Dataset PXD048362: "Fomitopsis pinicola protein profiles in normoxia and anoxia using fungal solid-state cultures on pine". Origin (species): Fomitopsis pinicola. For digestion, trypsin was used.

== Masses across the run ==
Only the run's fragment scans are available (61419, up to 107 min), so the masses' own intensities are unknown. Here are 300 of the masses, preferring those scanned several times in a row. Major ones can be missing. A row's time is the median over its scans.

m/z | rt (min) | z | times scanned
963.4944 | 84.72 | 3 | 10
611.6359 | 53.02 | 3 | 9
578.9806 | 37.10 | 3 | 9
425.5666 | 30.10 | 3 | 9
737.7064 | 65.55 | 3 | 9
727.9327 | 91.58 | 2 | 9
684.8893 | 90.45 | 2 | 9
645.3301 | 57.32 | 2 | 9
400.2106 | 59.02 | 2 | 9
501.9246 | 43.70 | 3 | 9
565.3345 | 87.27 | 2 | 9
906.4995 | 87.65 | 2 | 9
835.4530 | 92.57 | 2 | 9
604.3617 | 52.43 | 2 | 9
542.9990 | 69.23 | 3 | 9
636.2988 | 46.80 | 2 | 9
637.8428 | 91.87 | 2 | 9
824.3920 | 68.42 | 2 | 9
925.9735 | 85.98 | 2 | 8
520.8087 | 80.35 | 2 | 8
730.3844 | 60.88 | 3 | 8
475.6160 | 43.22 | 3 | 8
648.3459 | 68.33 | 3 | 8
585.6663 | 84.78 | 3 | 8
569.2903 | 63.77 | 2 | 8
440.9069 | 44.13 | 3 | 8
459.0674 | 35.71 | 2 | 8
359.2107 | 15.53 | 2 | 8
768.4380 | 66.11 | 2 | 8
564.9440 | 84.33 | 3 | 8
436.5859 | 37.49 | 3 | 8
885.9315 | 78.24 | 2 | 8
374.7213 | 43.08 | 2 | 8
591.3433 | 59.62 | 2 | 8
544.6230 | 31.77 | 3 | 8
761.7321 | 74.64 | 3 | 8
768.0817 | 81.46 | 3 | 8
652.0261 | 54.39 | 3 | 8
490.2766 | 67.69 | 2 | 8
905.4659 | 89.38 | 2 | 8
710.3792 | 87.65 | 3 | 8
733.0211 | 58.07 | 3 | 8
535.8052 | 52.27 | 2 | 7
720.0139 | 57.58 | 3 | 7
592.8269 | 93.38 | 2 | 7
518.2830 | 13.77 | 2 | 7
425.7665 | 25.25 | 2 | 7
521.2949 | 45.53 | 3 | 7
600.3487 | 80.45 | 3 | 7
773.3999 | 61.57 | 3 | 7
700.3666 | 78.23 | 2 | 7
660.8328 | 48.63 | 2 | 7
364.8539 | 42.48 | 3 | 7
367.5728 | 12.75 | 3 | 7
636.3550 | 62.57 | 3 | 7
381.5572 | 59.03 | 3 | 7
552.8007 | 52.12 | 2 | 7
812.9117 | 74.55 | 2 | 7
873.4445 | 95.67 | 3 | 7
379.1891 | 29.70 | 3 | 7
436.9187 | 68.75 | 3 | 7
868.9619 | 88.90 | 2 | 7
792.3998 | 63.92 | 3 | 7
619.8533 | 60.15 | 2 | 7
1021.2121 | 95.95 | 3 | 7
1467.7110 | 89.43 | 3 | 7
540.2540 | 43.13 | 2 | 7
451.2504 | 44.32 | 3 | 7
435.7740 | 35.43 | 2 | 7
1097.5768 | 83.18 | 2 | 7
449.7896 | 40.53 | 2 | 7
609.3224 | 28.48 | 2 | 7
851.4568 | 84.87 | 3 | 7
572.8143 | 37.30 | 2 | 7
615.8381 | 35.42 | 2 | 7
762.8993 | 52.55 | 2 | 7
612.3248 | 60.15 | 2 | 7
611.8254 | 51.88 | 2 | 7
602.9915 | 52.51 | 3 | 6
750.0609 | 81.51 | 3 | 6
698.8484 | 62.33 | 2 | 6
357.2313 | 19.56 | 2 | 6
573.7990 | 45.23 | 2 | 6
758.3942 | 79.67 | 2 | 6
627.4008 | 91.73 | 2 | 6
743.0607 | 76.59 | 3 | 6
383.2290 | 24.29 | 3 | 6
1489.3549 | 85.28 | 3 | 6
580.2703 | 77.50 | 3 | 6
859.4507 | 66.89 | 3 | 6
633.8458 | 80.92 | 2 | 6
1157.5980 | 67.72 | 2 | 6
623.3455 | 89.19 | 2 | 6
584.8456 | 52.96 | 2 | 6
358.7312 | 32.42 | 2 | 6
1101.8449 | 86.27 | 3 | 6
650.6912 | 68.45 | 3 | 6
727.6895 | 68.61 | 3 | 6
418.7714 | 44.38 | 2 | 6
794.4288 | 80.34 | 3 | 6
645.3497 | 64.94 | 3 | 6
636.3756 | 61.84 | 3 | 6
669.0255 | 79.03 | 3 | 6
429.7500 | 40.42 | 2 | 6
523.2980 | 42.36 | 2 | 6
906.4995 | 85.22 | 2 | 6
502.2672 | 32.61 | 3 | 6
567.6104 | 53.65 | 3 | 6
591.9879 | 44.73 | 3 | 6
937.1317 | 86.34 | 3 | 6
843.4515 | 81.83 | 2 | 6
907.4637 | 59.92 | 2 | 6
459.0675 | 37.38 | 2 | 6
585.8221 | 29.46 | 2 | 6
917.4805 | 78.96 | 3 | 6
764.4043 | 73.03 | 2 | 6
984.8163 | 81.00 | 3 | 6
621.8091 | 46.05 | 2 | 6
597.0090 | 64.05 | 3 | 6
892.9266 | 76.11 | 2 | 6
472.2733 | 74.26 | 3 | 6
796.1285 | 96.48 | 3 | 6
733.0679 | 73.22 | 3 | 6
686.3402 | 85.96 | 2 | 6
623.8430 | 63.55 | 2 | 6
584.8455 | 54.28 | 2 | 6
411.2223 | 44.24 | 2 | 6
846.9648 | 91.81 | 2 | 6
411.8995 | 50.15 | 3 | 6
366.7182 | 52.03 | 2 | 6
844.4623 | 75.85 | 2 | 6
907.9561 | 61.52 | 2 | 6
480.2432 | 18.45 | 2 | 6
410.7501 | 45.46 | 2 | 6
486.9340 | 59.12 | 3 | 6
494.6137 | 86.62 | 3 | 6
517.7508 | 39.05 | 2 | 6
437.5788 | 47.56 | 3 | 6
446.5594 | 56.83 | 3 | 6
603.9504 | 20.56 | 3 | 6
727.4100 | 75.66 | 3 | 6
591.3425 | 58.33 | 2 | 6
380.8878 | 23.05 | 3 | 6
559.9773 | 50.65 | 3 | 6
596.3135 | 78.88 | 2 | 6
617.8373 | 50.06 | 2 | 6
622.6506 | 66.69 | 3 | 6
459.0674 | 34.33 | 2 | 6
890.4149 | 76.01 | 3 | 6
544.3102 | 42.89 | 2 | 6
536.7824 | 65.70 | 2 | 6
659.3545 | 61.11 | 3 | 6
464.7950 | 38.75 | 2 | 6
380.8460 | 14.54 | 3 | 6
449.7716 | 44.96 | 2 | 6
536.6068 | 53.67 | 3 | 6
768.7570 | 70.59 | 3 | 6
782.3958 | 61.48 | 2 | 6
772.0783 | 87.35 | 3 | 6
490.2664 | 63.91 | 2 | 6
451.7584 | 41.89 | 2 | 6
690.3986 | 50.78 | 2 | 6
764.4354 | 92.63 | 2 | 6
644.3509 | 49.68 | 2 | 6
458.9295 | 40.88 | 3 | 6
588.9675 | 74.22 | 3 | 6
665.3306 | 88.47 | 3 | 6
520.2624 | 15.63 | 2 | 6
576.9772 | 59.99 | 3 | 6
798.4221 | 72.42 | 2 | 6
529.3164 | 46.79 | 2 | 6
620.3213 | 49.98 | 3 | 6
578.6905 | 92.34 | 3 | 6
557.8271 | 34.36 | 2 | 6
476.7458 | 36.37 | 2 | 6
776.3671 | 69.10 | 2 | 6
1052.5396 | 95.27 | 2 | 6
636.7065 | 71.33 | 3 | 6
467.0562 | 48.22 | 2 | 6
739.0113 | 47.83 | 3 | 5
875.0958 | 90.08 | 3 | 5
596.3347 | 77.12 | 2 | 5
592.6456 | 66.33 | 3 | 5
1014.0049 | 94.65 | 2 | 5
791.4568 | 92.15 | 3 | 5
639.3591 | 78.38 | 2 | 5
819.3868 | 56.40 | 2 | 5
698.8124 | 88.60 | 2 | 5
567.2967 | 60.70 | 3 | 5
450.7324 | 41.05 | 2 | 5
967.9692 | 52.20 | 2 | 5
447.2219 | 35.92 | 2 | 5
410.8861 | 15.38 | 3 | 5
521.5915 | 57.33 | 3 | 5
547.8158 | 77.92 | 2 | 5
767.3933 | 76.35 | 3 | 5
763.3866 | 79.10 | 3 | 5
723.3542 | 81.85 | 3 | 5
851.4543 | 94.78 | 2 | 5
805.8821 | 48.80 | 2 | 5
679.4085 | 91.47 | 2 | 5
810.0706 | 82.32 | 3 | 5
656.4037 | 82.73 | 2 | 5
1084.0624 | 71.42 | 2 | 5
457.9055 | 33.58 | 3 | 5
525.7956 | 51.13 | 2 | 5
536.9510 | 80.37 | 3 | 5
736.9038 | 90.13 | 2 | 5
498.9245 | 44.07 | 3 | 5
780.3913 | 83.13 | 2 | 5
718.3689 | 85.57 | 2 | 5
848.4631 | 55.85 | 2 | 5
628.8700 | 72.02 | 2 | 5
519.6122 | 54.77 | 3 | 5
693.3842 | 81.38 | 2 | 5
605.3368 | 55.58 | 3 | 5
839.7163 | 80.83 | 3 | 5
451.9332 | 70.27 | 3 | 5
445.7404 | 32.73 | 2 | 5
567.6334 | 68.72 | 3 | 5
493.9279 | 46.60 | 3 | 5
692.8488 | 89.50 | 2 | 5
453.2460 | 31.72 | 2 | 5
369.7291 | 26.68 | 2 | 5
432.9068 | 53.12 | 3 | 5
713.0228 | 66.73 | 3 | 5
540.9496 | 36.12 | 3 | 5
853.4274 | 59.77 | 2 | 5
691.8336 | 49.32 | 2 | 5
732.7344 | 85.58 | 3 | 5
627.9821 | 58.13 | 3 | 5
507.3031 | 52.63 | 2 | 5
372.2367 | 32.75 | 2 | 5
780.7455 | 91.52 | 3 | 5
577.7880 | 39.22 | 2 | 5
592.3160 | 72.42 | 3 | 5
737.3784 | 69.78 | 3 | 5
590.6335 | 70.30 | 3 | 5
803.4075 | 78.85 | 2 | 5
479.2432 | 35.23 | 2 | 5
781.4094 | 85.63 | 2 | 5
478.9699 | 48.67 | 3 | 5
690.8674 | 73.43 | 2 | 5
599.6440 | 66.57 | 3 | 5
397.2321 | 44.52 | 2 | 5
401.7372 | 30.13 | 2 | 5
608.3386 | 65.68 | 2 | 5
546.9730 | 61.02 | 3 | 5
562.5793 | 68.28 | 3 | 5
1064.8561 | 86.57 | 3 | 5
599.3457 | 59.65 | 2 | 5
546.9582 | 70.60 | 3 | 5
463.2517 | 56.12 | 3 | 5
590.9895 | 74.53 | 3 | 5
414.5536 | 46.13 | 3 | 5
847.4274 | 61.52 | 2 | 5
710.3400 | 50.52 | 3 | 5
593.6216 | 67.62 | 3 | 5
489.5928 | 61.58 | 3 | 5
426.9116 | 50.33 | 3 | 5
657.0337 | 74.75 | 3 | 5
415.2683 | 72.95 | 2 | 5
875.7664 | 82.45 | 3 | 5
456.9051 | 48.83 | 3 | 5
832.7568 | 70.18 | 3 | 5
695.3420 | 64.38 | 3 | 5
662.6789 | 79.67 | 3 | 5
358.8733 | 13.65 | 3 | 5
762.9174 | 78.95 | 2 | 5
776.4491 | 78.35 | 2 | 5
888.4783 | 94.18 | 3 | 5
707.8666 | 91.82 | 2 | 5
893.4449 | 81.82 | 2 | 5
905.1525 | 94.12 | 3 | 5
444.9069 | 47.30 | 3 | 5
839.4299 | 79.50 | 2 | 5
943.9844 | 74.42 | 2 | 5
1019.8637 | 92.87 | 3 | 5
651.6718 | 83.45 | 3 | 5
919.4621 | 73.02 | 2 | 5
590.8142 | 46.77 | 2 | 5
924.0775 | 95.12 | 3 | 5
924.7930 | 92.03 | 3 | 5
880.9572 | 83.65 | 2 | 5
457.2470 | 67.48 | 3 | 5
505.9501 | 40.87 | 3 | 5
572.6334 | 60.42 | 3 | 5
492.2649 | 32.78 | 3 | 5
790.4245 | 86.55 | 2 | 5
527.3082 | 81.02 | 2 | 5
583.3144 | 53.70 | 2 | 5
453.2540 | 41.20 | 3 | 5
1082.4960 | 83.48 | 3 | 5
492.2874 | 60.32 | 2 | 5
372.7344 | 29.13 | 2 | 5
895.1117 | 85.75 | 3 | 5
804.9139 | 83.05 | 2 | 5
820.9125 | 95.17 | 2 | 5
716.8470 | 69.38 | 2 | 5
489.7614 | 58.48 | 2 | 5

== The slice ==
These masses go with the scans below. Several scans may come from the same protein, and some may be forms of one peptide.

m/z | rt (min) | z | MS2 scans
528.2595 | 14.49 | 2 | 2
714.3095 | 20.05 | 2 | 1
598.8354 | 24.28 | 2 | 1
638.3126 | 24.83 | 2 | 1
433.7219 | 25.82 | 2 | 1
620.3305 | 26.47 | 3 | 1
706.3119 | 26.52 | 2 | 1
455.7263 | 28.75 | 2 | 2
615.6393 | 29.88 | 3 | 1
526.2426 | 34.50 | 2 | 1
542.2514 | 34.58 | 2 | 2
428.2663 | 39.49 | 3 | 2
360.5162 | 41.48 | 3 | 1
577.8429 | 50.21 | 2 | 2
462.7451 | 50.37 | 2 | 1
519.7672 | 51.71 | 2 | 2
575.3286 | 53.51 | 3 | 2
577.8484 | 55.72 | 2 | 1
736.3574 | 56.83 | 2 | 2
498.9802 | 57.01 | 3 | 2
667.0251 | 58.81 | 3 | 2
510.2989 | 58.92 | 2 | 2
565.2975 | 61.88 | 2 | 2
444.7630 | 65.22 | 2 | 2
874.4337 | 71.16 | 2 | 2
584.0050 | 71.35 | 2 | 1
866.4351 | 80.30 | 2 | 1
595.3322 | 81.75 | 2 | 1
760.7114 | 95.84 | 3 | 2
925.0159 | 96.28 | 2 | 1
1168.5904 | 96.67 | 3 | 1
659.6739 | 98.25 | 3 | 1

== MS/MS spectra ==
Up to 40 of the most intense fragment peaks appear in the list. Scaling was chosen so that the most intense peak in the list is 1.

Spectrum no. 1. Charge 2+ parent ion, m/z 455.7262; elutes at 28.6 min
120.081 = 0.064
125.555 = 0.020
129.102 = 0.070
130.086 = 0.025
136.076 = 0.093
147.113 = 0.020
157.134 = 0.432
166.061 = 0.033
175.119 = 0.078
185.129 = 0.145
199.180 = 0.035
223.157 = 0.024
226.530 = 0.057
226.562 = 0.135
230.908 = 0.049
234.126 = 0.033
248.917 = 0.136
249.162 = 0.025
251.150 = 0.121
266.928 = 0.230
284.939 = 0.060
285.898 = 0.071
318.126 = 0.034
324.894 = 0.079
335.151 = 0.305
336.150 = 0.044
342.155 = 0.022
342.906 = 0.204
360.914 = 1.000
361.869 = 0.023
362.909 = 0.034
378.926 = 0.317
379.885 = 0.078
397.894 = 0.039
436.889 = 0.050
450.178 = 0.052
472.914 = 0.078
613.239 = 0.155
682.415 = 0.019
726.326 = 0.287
Peptide: AILYDC[Carbamidomethyl]R
Probability correct: 0.99
Runners-up: none close
From: Prohibitin (FOMPIDRAFT_1021898, S8EGB5, Fomitopsis schrenkii)
Peaks accounted for:
136.076: immonium Y
157.134: a2
175.119: y1
185.129: b2
318.126: y2-NH3
335.151: y2
450.178: y3
613.239: y4
726.326: y5

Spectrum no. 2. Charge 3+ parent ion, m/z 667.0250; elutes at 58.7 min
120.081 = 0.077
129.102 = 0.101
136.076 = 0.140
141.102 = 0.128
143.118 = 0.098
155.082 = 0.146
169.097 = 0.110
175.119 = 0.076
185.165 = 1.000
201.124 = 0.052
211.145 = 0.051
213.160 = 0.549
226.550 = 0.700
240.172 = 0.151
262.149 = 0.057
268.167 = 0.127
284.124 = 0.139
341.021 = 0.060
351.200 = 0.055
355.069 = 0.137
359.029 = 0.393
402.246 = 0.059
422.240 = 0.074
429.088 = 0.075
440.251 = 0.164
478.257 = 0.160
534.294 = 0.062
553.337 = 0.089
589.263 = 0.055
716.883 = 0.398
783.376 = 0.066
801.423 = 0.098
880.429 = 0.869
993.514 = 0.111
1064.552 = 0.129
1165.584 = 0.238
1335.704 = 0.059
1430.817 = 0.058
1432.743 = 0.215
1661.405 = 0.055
Peptide: LVADPAPGITALPHEDNLR
Probability correct: 0.99
Runners-up: none close
From: E2 ubiquitin-conjugating enzyme (FOMPIDRAFT_83057, S8F624, Fomitopsis schrenkii)
Peaks accounted for:
141.102: PA-CO internal
155.082: PG internal
169.097: PA internal
175.119: y1
185.165: a2
211.145: LP internal
213.160: b2
268.167: PGI internal
284.124: ADP internal
402.246: y3
440.251: PGITA internal
553.337: PGITAL internal
716.883: y13^2+
783.376: y6
880.429: y7
993.514: y8
1064.552: y9
1335.704: y12

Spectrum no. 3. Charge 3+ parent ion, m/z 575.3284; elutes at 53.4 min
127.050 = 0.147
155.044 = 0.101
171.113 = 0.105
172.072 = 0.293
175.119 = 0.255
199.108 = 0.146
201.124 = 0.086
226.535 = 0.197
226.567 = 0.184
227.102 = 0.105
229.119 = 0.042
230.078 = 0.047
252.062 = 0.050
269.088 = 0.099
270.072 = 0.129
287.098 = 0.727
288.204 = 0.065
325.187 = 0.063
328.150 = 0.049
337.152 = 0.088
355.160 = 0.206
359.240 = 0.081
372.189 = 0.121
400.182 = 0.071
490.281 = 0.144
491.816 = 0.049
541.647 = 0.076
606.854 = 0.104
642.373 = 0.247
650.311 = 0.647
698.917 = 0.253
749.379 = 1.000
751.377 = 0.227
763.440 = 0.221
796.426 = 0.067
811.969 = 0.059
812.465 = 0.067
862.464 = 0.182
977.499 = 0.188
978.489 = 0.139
Peptide: TPELATEVTLQPIRR
Probability correct: 0.99
Runners-up: none close
From: Uroporphyrinogen decarboxylase (FOMPIDRAFT_1028863, S8EDV0, Fomitopsis schrenkii)
Peaks accounted for:
171.113: a2
175.119: y1
199.108: b2
328.150: b3
491.816: y8^2+
541.647: y14^3+
606.854: y10^2+
642.373: y11^2+
698.917: y12^2+
763.440: y13^2+
811.969: y14^2+
812.465: y14^2+ isotope
Likely co-fragmented peptide: GNDIVC[Carbamidomethyl]MAIR, 2+, precursor 574.78. Ions: b2 172.072, b3 287.098, y2 288.204, y3 359.240, b4 400.182, y4 490.281, y5 650.311, y6 749.379, y7 862.464

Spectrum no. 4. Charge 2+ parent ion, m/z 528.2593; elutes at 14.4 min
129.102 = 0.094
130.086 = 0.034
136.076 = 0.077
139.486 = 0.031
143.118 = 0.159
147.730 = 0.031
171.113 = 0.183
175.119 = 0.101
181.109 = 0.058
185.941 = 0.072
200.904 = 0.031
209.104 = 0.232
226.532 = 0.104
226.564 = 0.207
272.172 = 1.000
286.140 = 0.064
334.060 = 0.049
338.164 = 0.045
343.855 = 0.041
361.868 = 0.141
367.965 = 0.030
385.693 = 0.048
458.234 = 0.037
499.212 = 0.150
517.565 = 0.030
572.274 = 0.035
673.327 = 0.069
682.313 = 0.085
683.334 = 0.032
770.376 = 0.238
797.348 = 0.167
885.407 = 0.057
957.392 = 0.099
Peptide: VADPTNADPR
Probability correct: 0.99
Runners-up: none close
From: O-methyltransferase family 3 protein (FOMPIDRAFT_1110334, S8ELL7, Fomitopsis schrenkii)
Peaks accounted for:
143.118: a2
171.113: b2
175.119: y1
272.172: y2
286.140: b3
385.693: y7^2+
458.234: y4
499.212: PTNAD internal
572.274: y5
673.327: y6
770.376: y7
885.407: y8

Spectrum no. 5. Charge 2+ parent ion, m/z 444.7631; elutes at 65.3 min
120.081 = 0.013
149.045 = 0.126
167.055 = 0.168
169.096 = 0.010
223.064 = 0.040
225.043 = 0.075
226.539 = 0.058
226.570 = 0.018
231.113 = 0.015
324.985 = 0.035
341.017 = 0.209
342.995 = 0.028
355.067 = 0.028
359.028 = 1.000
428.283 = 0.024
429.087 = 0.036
Peptide: EFALPALK
Probability correct: 0.60
Runners-up: none close
From: Uroporphyrinogen decarboxylase (FOMPIDRAFT_1028863, S8EDV0, Fomitopsis schrenkii), if the peptide is right
Peaks accounted for:
120.081: immonium F
428.283: y4

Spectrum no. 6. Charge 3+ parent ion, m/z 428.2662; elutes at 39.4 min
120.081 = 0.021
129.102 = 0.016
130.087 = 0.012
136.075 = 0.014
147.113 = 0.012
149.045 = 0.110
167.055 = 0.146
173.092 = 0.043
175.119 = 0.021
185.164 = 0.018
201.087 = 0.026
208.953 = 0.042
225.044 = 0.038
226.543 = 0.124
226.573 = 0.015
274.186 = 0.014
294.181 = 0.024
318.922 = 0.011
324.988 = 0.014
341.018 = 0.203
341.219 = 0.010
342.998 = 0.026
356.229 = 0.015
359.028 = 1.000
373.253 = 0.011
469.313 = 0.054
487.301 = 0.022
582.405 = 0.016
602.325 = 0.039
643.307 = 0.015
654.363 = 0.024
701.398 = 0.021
Peptide: KGAVIIVDNVVR
Probability correct: 0.90
Runners-up: none close
From: O-methyltransferase family 3 protein (FOMPIDRAFT_1110334, S8ELL7, Fomitopsis schrenkii)
Peaks accounted for:
120.081: b3-H2O^2+
175.119: y1
274.186: y2
356.229: b4
373.253: y3
469.313: b5
487.301: y4
582.405: b6
602.325: y5
701.398: y6

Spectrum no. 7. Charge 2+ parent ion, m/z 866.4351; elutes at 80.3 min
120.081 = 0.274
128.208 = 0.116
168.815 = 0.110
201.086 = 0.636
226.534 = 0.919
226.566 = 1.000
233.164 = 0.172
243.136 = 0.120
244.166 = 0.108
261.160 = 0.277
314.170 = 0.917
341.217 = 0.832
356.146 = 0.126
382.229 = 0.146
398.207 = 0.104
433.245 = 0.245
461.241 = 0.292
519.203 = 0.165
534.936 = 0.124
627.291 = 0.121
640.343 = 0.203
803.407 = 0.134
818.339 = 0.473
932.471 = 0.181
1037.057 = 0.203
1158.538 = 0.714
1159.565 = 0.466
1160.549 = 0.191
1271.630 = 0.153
Peptide: AELFLPEEYPMAPPK
Probability correct: 0.99
Runners-up: none close
From: E2 ubiquitin-conjugating enzyme (FOMPIDRAFT_83057, S8F624, Fomitopsis schrenkii)
Peaks accounted for:
120.081: immonium F
201.086: b2
233.164: LF-CO internal
244.166: y2
261.160: LF internal
314.170: b3
341.217: y3
356.146: PEE internal
433.245: a4
461.241: b4
519.203: PEEY internal
640.343: y6
803.407: y7
932.471: y8
1158.538: y10
1271.630: y11

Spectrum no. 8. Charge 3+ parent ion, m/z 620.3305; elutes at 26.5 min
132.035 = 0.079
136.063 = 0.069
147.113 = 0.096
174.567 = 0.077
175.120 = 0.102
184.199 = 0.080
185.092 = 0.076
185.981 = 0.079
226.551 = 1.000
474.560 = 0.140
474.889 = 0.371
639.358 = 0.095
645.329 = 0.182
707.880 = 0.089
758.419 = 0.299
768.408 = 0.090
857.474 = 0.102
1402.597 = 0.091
Peptide: TTEIHPVSHVIAENGVR
Probability correct: 0.90
Runners-up: none close
From: Septin-type G domain-containing protein (FOMPIDRAFT_1024398, S8FL02, Fomitopsis schrenkii)
Peaks accounted for:
175.120: y1
185.092: b2-H2O
639.358: y12^2+
645.329: y6
707.880: b13^2+
758.419: y7
857.474: y8

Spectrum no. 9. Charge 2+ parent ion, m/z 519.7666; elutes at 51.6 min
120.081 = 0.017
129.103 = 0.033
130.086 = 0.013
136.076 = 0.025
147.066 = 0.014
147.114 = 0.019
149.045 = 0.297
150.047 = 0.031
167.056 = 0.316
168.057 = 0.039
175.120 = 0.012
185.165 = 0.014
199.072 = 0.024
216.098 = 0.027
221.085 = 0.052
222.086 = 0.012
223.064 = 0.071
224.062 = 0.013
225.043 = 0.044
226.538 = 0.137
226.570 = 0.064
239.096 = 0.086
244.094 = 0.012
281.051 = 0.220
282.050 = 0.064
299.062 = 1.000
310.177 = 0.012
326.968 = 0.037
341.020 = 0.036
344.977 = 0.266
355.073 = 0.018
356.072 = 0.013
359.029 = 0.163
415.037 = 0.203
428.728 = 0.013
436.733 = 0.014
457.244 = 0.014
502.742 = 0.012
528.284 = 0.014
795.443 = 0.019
Peptide: NEGPLAFYK
Probability correct: 0.90
Runners-up: none close
From: Mitochondrial carrier (FOMPIDRAFT_1021863, S8EHW6, Fomitopsis schrenkii)
Peaks accounted for:
120.081: immonium F
129.103: y1-H2O
130.086: y1-NH3
136.076: immonium Y
147.114: y1
216.098: a2
244.094: b2
310.177: y2
457.244: y3
528.284: y4
795.443: y7

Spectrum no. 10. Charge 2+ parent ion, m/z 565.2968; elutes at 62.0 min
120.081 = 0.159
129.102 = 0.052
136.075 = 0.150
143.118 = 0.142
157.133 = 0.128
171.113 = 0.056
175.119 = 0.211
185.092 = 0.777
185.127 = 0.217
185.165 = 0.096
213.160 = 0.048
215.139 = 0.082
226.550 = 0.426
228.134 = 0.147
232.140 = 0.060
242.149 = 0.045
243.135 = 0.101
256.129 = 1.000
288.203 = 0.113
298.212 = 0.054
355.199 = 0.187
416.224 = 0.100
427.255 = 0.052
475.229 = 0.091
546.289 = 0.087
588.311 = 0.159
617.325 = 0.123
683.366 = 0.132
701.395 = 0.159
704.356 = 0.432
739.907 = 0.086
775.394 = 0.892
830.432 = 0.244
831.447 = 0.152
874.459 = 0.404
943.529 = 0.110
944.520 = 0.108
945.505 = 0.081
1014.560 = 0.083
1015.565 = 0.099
Peptide: [Acetyl]-AAAVASAEEIR
Probability correct: 0.99
Runners-up: none close
From: Septin-type G domain-containing protein (FOMPIDRAFT_1024398, S8FL02, Fomitopsis schrenkii)
Peaks accounted for:
143.118: AV-CO internal
171.113: AV internal
175.119: y1
185.092: b2
215.139: EI-CO internal
228.134: a3
242.149: AAV internal
243.135: EI internal
256.129: b3
288.203: y2
355.199: b4
546.289: y4
617.325: y5
704.356: y6
775.394: y7
874.459: y8
945.505: y9
Likely co-fragmented peptide: IAIEILNEGR, 2+, precursor 564.32. Ions: b2 185.127, y2 232.140, b3 298.212, b4 427.255, y4 475.229, y5 588.311, y6 701.395, y7 830.432, y9 1014.560

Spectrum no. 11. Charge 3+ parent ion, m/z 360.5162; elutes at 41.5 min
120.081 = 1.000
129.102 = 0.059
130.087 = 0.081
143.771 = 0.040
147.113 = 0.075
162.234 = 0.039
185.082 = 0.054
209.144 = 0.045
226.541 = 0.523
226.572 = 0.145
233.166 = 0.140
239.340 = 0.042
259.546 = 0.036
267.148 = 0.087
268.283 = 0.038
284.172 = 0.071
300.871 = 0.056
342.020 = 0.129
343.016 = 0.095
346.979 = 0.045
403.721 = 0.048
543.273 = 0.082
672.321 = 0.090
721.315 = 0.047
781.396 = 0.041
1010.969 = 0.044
Peptide: FFLEC[Carbamidomethyl]VHK
Probability correct: 0.98
Runners-up: none close
From: Uroporphyrinogen decarboxylase (FOMPIDRAFT_1028863, S8EDV0, Fomitopsis schrenkii)
Peaks accounted for:
120.081: immonium F
129.102: y1-H2O
130.087: y1-NH3
147.113: y1
267.148: a2
284.172: y2
543.273: y4
672.321: y5

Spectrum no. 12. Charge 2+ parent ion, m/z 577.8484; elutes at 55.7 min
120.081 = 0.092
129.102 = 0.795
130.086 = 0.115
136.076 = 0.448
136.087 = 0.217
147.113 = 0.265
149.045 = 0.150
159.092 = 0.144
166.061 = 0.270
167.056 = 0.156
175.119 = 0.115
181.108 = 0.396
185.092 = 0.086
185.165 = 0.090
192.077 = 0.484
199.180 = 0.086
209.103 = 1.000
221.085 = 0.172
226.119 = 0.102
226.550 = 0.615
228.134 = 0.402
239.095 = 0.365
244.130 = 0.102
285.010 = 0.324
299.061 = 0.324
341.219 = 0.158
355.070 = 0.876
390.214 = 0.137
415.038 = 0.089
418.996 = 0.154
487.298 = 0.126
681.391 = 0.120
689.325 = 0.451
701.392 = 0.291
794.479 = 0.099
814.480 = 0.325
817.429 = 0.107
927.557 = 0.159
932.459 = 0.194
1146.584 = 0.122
Relative to scan 6, this peptide measures about 128.09 Da lighter. Recurring here: scan 6's y1, y4 and y6. Moved by the same mass: scan 6's b4 to 228.134 (b3 here), b5 to 341.219 (b4 here).
Peptide: GAVIIVDNVVR
Probability correct: 0.90
Runners-up: none close
From: O-methyltransferase family 3 protein (FOMPIDRAFT_1110334, S8ELL7, Fomitopsis schrenkii)
Peaks accounted for:
175.119: y1
228.134: b3
341.219: b4
487.298: y4
701.392: y6
814.480: y7
927.557: y8

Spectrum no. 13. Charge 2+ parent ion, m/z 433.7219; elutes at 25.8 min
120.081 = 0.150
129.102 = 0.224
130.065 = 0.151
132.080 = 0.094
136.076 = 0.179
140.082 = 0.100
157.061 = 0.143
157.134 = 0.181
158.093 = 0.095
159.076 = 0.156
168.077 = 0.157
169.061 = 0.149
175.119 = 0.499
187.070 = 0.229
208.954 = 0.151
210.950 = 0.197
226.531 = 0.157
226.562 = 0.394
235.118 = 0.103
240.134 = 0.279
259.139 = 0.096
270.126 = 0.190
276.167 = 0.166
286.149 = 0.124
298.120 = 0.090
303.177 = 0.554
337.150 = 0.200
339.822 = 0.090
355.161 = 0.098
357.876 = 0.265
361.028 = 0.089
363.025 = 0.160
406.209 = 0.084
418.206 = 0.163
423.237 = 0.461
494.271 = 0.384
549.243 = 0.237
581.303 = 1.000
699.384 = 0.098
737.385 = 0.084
Peptide: EGVSAFTR
Probability correct: 0.99
Runners-up: none close
From: Mitochondrial carrier (FOMPIDRAFT_1021863, S8EHW6, Fomitopsis schrenkii)
Peaks accounted for:
120.081: immonium F
158.093: y1-NH3
159.076: a2
169.061: b2-H2O
175.119: y1
187.070: b2
259.139: y2-NH3
276.167: y2
355.161: b4-H2O
406.209: y3-NH3
423.237: y3
494.271: y4
581.303: y5
737.385: y7

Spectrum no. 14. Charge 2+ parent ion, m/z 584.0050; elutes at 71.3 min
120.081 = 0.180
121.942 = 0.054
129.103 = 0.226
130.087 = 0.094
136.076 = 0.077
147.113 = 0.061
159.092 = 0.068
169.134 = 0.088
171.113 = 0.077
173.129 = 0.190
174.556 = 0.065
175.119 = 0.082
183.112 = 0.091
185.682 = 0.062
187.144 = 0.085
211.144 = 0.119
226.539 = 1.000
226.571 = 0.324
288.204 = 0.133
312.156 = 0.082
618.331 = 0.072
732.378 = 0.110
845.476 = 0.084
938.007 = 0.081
Peptide: no peptide assigned

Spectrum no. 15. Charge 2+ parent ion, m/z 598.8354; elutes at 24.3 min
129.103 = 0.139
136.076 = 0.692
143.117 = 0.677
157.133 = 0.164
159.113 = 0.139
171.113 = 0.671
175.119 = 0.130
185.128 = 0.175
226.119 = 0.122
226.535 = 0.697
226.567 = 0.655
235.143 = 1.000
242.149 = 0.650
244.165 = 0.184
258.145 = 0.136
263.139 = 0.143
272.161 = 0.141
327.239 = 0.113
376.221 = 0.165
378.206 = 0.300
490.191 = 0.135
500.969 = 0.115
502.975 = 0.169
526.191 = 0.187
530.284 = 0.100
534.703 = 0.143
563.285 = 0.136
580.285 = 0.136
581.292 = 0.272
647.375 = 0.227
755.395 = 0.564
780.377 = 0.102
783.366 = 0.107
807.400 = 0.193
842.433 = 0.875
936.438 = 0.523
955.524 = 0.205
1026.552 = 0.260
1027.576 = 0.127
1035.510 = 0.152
Peptide: unknown

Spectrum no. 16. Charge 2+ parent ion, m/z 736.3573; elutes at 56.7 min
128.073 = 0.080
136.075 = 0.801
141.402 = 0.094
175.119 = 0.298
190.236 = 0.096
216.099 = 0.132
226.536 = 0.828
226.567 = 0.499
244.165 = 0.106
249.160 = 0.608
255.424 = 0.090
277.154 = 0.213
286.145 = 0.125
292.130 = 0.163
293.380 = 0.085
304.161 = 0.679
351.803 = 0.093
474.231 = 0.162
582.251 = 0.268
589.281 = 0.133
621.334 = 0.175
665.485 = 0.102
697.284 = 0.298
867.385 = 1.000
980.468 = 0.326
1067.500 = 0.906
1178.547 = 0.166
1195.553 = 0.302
Peptide: IYQSLGLDYDER
Probability correct: 0.99
Runners-up: none close
From: Prohibitin (FOMPIDRAFT_1021898, S8EGB5, Fomitopsis schrenkii)
Peaks accounted for:
136.075: immonium Y
175.119: y1
216.099: QS internal
249.160: a2
277.154: b2
292.130: YQ internal
304.161: y2
474.231: b4-H2O
582.251: y4
589.281: y10-H2O^2+
697.284: y5
867.385: y7
980.468: y8
1067.500: y9
1195.553: y10

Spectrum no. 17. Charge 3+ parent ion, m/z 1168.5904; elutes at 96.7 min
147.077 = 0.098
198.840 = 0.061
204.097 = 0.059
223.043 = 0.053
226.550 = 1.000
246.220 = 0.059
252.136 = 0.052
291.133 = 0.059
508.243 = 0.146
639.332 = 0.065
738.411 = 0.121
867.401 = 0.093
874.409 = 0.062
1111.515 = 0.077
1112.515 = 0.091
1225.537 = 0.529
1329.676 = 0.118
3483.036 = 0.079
Peptide: no reliable match

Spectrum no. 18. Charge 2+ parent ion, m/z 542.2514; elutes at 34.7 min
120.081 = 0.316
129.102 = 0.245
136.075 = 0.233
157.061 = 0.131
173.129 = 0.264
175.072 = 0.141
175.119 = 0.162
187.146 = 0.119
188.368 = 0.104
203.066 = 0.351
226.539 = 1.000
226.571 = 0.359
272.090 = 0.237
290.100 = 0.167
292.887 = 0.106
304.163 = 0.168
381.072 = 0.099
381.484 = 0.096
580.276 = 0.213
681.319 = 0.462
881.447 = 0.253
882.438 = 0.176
Peptide: SDSLTFEER
Probability correct: 0.99
Runners-up: none close
From: Septin-type G domain-containing protein (FOMPIDRAFT_1024398, S8FL02, Fomitopsis schrenkii)
Peaks accounted for:
120.081: immonium F
175.072: a2
175.119: y1
203.066: b2
272.090: b3-H2O
290.100: b3
304.163: y2
580.276: y4
681.319: y5
881.447: y7

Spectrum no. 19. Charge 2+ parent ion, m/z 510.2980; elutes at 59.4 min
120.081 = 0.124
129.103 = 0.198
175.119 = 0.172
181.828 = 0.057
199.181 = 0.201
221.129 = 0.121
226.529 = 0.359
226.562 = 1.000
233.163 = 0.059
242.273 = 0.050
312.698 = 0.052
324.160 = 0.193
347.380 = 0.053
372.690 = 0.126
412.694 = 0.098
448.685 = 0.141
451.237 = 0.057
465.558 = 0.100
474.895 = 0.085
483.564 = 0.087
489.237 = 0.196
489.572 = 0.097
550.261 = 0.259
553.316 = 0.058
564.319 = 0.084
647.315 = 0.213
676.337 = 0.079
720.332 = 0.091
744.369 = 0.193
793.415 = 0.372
Peptide: IITQLFER
Probability correct: 0.75
Runners-up: none close
From: RhoGAP-domain-containing protein (FOMPIDRAFT_1034715, S8EJW6, Fomitopsis schrenkii), if the peptide is right
Peaks accounted for:
120.081: immonium F
175.119: y1
199.181: a2
451.237: y3
564.319: y4
793.415: y6

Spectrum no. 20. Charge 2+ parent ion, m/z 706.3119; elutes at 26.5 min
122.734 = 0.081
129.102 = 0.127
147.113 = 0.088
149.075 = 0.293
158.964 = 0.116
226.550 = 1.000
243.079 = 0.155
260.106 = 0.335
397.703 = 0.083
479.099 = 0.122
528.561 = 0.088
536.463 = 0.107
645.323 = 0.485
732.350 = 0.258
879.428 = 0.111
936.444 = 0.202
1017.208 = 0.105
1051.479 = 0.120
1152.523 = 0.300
Peptide: MQTDGFSPSEGQK
Probability correct: 0.99
Runners-up: none close
From: Mitochondrial carrier (FOMPIDRAFT_1021863, S8EHW6, Fomitopsis schrenkii)
Peaks accounted for:
129.102: y1-H2O
147.113: y1
243.079: b2-NH3
260.106: b2
645.323: y6
732.350: y7
879.428: y8
936.444: y9
1051.479: y10
1152.523: y11

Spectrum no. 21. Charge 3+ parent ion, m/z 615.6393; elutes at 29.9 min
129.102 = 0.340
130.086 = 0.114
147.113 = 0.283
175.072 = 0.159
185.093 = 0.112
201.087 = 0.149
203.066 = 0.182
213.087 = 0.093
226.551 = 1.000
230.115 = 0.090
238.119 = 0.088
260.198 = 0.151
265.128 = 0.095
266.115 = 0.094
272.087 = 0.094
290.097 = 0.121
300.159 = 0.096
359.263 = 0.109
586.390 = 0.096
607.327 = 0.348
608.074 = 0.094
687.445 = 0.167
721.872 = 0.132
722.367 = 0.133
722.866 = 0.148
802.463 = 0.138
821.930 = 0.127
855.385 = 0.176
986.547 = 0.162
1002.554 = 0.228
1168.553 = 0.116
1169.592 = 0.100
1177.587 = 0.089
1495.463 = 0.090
Peptide: SDSLTFEERETFKQK
Probability correct: 0.90
Runners-up: none close
From: Septin-type G domain-containing protein (FOMPIDRAFT_1024398, S8FL02, Fomitopsis schrenkii)
Peaks accounted for:
129.102: y1-H2O
130.086: y1-NH3
147.113: y1
175.072: a2
203.066: b2
272.087: b3-H2O
290.097: b3
721.872: y11^2+
722.367: y11^2+ isotope
722.866: y11^2+ 2nd isotope
821.930: y13^2+
1177.587: y9-NH3

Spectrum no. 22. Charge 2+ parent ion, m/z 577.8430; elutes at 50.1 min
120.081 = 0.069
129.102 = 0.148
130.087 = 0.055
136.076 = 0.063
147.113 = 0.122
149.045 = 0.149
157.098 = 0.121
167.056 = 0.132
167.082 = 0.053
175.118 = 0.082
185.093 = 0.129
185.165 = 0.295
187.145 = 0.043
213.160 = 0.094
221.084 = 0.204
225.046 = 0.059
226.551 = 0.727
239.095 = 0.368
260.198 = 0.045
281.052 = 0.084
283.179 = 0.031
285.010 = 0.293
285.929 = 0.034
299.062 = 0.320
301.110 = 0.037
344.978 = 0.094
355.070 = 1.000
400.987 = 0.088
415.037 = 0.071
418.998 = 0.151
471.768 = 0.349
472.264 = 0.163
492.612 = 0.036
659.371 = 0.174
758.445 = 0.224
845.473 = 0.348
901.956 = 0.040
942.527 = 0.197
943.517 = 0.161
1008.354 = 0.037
Peptide: VLPSVGNEVLK
Probability correct: 0.99
Runners-up: none close
From: Prohibitin (FOMPIDRAFT_1021898, S8EGB5, Fomitopsis schrenkii)
Peaks accounted for:
129.102: y1-H2O
130.087: y1-NH3
147.113: y1
185.165: a2
213.160: b2
260.198: y2
471.768: y9^2+
659.371: y6
758.445: y7
845.473: y8
942.527: y9

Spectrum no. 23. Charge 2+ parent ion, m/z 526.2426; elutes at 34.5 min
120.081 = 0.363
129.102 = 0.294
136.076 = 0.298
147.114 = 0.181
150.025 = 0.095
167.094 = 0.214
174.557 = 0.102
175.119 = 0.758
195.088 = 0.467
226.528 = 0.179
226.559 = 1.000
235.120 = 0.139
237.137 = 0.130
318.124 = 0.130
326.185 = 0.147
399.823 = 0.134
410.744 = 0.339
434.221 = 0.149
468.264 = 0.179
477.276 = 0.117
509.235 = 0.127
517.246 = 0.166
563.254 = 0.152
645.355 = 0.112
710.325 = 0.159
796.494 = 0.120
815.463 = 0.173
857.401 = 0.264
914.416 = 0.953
Peptide: HGFFEVC[Carbamidomethyl]R
Probability correct: 0.99
Runners-up: none close
From: Uroporphyrinogen decarboxylase (FOMPIDRAFT_1028863, S8EDV0, Fomitopsis schrenkii)
Peaks accounted for:
120.081: immonium F
167.094: a2
175.119: y1
195.088: b2
318.124: y2-NH3
434.221: y3
517.246: parent-H2O^2+
563.254: y4
710.325: y5
857.401: y6
914.416: y7

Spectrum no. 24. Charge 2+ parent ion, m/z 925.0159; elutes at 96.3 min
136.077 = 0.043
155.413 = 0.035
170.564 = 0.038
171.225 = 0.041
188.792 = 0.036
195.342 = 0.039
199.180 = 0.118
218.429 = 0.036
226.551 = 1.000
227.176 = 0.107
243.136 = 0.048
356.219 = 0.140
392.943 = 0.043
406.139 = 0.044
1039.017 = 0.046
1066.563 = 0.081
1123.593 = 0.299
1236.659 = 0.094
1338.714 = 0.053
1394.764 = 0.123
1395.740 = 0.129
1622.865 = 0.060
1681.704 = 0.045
Peptide: ILEVGTLGGYSTIWLAR
Probability correct: 0.90
Runners-up: none close
From: O-methyltransferase family 3 protein (FOMPIDRAFT_1110334, S8ELL7, Fomitopsis schrenkii)
Peaks accounted for:
136.077: immonium Y
199.180: a2
227.176: b2
356.219: b3
1066.563: y9
1123.593: y10
1236.659: y11
1394.764: y13
1622.865: y15

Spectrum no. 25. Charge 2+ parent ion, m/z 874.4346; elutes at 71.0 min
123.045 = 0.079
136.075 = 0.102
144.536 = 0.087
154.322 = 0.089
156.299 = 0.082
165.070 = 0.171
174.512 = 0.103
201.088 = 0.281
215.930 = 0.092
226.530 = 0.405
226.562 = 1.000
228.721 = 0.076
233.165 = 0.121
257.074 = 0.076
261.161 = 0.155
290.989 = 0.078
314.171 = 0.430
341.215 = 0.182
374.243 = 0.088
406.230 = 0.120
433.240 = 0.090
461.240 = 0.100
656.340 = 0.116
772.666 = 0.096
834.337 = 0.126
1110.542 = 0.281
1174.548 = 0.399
Against scan 7, this peptide measures about 16.00 Da heavier. The peaks in common include that scan's b2, b3, b4 and y3. Shifted by that mass: scan 7's y6 to 656.340, y10 to 1174.548.
Peptide: AELFLPEEYPM[Oxidation]APPK
Probability correct: 0.90
Runners-up: none close
From: E2 ubiquitin-conjugating enzyme (FOMPIDRAFT_83057, S8F624, Fomitopsis schrenkii)
Peaks accounted for:
136.075: immonium Y
201.088: b2
314.171: b3
341.215: y3
374.243: LFL internal
461.240: b4
656.340: y6
1110.542: y10-CH4SO
1174.548: y10

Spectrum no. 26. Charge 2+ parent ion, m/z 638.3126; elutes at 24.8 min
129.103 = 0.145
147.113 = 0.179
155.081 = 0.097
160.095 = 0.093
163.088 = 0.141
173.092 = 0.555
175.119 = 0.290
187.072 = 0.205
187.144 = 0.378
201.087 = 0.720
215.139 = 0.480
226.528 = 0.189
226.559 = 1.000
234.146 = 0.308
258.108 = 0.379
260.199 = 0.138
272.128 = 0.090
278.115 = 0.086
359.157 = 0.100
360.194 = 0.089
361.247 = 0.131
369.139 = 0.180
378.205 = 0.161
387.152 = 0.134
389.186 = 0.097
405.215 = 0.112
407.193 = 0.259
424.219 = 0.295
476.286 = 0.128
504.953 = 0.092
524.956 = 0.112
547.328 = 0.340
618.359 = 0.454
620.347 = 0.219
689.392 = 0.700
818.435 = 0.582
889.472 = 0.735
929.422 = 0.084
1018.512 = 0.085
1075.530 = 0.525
Peptide: AEGEAEAAATISR
Probability correct: 0.99
Runners-up: none close
From: Prohibitin (FOMPIDRAFT_1021898, S8EGB5, Fomitopsis schrenkii)
Peaks accounted for:
173.092: a2
175.119: y1
187.072: EG internal
187.144: TI-CO internal
201.087: b2
215.139: TI internal
258.108: b3
359.157: a4
369.139: b4-H2O
387.152: b4
476.286: y4
547.328: y5
618.359: y6
689.392: y7
818.435: y8
889.472: y9
1018.512: y10
1075.530: y11

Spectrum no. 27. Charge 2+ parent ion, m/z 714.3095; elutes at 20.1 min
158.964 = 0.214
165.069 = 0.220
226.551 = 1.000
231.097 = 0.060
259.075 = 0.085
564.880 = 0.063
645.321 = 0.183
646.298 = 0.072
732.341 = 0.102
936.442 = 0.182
Compared with scan 20, this peptide measures about 16.00 Da heavier. Shared peaks include scan 20's y6, y7 and y9.
Peptide: M[Oxidation]QTDGFSPSEGQK
Probability correct: 0.90
Runners-up: none close
From: Mitochondrial carrier (FOMPIDRAFT_1021863, S8EHW6, Fomitopsis schrenkii)
Peaks accounted for:
259.075: b2-NH3
645.321: y6
732.341: y7
936.442: y9

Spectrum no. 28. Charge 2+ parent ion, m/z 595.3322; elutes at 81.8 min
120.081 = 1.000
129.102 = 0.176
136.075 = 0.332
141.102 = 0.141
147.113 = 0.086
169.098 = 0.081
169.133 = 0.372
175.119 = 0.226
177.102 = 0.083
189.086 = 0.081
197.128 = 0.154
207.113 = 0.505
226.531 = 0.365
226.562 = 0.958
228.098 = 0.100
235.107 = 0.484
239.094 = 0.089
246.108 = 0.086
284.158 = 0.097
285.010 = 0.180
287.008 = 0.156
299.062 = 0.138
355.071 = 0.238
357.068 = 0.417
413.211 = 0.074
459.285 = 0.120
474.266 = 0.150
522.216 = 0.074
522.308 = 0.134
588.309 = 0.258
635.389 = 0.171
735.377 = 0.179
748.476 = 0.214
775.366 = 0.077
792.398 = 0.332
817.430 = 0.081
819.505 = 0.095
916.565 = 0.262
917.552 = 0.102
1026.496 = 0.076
Peptide: DGTPALIAYLR
Probability correct: 0.99
Runners-up: none close
From: CCR4-Not complex 3'-5'-exoribonuclease subunit Ccr4 (DAEQUDRAFT_723848, A0A165SBA5, Daedalea quercina)
Peaks accounted for:
136.075: immonium Y
175.119: y1
246.108: a3
522.308: y4
635.389: y5
748.476: y6
819.505: y7
916.565: y8

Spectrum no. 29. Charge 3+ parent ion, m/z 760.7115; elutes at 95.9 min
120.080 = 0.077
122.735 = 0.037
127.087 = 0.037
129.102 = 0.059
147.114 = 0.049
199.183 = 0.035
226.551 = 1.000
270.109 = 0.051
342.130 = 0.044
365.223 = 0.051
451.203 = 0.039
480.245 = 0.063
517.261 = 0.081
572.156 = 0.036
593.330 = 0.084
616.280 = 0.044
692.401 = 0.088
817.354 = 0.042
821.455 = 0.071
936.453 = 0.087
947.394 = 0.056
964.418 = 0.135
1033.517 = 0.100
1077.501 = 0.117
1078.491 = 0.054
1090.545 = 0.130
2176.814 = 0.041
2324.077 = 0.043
Peptide: SDLYHNSFLLGPDEVLDFAK
Probability correct: 0.99
Runners-up: none close
From: O-methyltransferase family 3 protein (FOMPIDRAFT_1110334, S8ELL7, Fomitopsis schrenkii)
Peaks accounted for:
120.080: immonium F
129.102: y1-H2O
147.114: y1
270.109: GPD internal
342.130: PDE internal
365.223: y3
480.245: y4
517.261: y9^2+
593.330: y5
616.280: b5
692.401: y6
817.354: b7
821.455: y7
936.453: y8
947.394: b8-NH3
964.418: b8
1033.517: y9
1077.501: b9
1090.545: y10

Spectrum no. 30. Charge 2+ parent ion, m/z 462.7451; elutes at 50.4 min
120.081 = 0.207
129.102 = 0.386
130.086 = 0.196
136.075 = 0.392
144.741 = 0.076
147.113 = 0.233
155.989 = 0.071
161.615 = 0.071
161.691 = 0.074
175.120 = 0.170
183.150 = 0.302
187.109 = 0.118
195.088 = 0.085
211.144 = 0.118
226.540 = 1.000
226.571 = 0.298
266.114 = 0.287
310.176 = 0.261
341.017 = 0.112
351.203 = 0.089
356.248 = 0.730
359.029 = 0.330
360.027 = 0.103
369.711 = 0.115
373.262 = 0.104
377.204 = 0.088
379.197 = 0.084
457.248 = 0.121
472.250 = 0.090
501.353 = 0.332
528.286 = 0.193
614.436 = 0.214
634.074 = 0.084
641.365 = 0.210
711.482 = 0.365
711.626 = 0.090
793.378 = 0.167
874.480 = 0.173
Against scan 9, the neutral mass is about 114.04 Da lighter. Shared peaks include scan 9's y1, y2, y3 and y4.
Peptide: EGPLAFYK
Probability correct: 0.98
Runners-up: none close
From: Mitochondrial carrier (FOMPIDRAFT_1021863, S8EHW6, Fomitopsis schrenkii)
Peaks accounted for:
120.081: immonium F
129.102: y1-H2O
130.086: y1-NH3
136.075: immonium Y
147.113: y1
266.114: b3-H2O
310.176: y2
369.711: y6^2+
379.197: b4-H2O
457.248: y3
528.286: y4
641.365: y5

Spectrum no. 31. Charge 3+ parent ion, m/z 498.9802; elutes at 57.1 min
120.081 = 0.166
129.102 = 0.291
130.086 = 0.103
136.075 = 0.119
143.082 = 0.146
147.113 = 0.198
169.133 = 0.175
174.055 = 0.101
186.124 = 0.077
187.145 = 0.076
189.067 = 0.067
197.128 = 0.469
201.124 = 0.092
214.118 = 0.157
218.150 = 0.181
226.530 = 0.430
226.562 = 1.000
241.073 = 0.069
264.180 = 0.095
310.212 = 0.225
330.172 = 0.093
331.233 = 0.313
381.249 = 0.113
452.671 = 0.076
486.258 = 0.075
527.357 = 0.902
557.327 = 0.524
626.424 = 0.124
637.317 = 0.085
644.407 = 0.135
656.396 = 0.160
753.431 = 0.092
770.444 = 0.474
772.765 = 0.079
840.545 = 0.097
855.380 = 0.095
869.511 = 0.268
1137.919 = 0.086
Peptide: KLSEVVNVVPVIAK
Probability correct: 0.99
Runners-up: none close
From: Septin-type G domain-containing protein (FOMPIDRAFT_1024398, S8FL02, Fomitopsis schrenkii)
Peaks accounted for:
129.102: y1-H2O
130.086: y1-NH3
147.113: y1
169.133: VP-CO internal
186.124: VN-CO internal
197.128: VP internal
201.124: y2-NH3
214.118: VN internal
218.150: y2
264.180: y5^2+
310.212: PVI internal
331.233: y3
381.249: PVIA internal
527.357: y5
557.327: b5
626.424: y6
656.396: b6
770.444: b7
869.511: b8

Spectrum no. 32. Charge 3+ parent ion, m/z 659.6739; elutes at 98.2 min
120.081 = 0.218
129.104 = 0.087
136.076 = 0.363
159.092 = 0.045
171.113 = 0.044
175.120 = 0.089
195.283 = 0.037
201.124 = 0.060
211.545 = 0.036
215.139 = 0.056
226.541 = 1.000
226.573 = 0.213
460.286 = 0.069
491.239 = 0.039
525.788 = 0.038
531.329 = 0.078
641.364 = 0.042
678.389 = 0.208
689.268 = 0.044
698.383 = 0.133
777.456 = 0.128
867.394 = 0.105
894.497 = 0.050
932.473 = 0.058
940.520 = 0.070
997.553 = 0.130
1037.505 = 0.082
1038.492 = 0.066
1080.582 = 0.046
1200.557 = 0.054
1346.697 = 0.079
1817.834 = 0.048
Peptide: THVDVDAELGYVFAAITR
Probability correct: 0.90
Runners-up: none close
From: Uroporphyrinogen decarboxylase (FOMPIDRAFT_1028863, S8EDV0, Fomitopsis schrenkii)
Peaks accounted for:
120.081: immonium F
136.076: immonium Y
171.113: LG internal
175.120: y1
215.139: IT internal
460.286: y4
531.329: y5
678.389: y6
777.456: y7
867.394: b8
940.520: y8
997.553: y9
1037.505: b10
1200.557: b11

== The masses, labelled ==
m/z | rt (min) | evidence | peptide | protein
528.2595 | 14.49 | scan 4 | VADPTNADPR | O-methyltransferase family 3 protein (S8ELL7)
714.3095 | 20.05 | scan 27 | M[Oxidation]QTDGFSPSEGQK | Mitochondrial carrier (S8EHW6)
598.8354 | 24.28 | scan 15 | unassigned | -
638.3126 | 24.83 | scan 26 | AEGEAEAAATISR | Prohibitin (S8EGB5)
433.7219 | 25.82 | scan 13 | EGVSAFTR | Mitochondrial carrier (S8EHW6)
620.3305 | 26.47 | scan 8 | TTEIHPVSHVIAENGVR | Septin-type G domain-containing protein (S8FL02)
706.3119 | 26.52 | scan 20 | MQTDGFSPSEGQK | Mitochondrial carrier (S8EHW6)
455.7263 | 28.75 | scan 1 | AILYDC[Carbamidomethyl]R | Prohibitin (S8EGB5)
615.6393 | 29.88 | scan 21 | SDSLTFEERETFKQK | Septin-type G domain-containing protein (S8FL02)
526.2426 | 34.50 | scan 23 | HGFFEVC[Carbamidomethyl]R | Uroporphyrinogen decarboxylase (S8EDV0)
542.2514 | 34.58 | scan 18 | SDSLTFEER | Septin-type G domain-containing protein (S8FL02)
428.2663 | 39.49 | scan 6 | KGAVIIVDNVVR | O-methyltransferase family 3 protein (S8ELL7)
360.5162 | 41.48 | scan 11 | FFLEC[Carbamidomethyl]VHK | Uroporphyrinogen decarboxylase (S8EDV0)
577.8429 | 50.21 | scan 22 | VLPSVGNEVLK | Prohibitin (S8EGB5)
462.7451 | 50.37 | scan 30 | EGPLAFYK | Mitochondrial carrier (S8EHW6)
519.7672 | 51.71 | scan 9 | NEGPLAFYK | Mitochondrial carrier (S8EHW6)
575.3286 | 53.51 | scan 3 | TPELATEVTLQPIRR | Uroporphyrinogen decarboxylase (S8EDV0)
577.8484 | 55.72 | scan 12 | GAVIIVDNVVR | O-methyltransferase family 3 protein (S8ELL7)
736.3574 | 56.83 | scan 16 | IYQSLGLDYDER | Prohibitin (S8EGB5)
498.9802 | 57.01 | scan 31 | KLSEVVNVVPVIAK | Septin-type G domain-containing protein (S8FL02)
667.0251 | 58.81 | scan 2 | LVADPAPGITALPHEDNLR | E2 ubiquitin-conjugating enzyme (S8F624)
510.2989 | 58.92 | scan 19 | IITQLFER (uncertain) | RhoGAP-domain-containing protein (S8EJW6), if the peptide is right
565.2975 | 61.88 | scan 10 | [Acetyl]-AAAVASAEEIR | Septin-type G domain-containing protein (S8FL02)
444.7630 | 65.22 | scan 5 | EFALPALK (uncertain) | Uroporphyrinogen decarboxylase (S8EDV0), if the peptide is right
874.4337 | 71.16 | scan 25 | AELFLPEEYPM[Oxidation]APPK | E2 ubiquitin-conjugating enzyme (S8F624)
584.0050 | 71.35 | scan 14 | unassigned | -
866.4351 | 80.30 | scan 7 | AELFLPEEYPMAPPK | E2 ubiquitin-conjugating enzyme (S8F624)
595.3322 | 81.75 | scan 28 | DGTPALIAYLR | CCR4-Not complex 3'-5'-exoribonuclease subunit Ccr4 (A0A165SBA5)
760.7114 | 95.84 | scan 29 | SDLYHNSFLLGPDEVLDFAK | O-methyltransferase family 3 protein (S8ELL7)
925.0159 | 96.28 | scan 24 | ILEVGTLGGYSTIWLAR | O-methyltransferase family 3 protein (S8ELL7)
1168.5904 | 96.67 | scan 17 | unassigned | -
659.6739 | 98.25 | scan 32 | THVDVDAELGYVFAAITR | Uroporphyrinogen decarboxylase (S8EDV0)

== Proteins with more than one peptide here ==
- Scans 1, 16, 22 and 26: 4 peptides of Prohibitin (FOMPIDRAFT_1021898, S8EGB5, Fomitopsis schrenkii). These scans cover residues 61-67, 103-125 and 211-223 of its 272 residues.
- Scans 2, 7 and 25: 2 peptides of E2 ubiquitin-conjugating enzyme (FOMPIDRAFT_83057, S8F624, Fomitopsis schrenkii). These scans cover residues 15-33 and 54-68 of its 150 residues.
- Scans 3, 11, 23 and 32: 4 peptides of Uroporphyrinogen decarboxylase (FOMPIDRAFT_1028863, S8EDV0, Fomitopsis schrenkii). These scans cover residues 47-69, 117-134 and 351-358 of its 362 residues. Scan 5 may belong here too.
- Scans 4, 6, 12, 24 and 29: 5 peptides of O-methyltransferase family 3 protein (FOMPIDRAFT_1110334, S8ELL7, Fomitopsis schrenkii). These scans cover residues 13-32, 65-81, 160-171 and 175-184 of its 223 residues.
- Scans 8, 10, 18, 21 and 31: 5 peptides of Septin-type G domain-containing protein (FOMPIDRAFT_1024398, S8FL02, Fomitopsis schrenkii). These scans cover residues 2-12, 77-93 and 170-198 of its 321 residues.
- Scans 9, 13, 20, 27 and 30: 4 peptides of Mitochondrial carrier (FOMPIDRAFT_1021863, S8EHW6, Fomitopsis schrenkii). These scans cover residues 53-61, 234-246 and 261-268 of its 302 residues.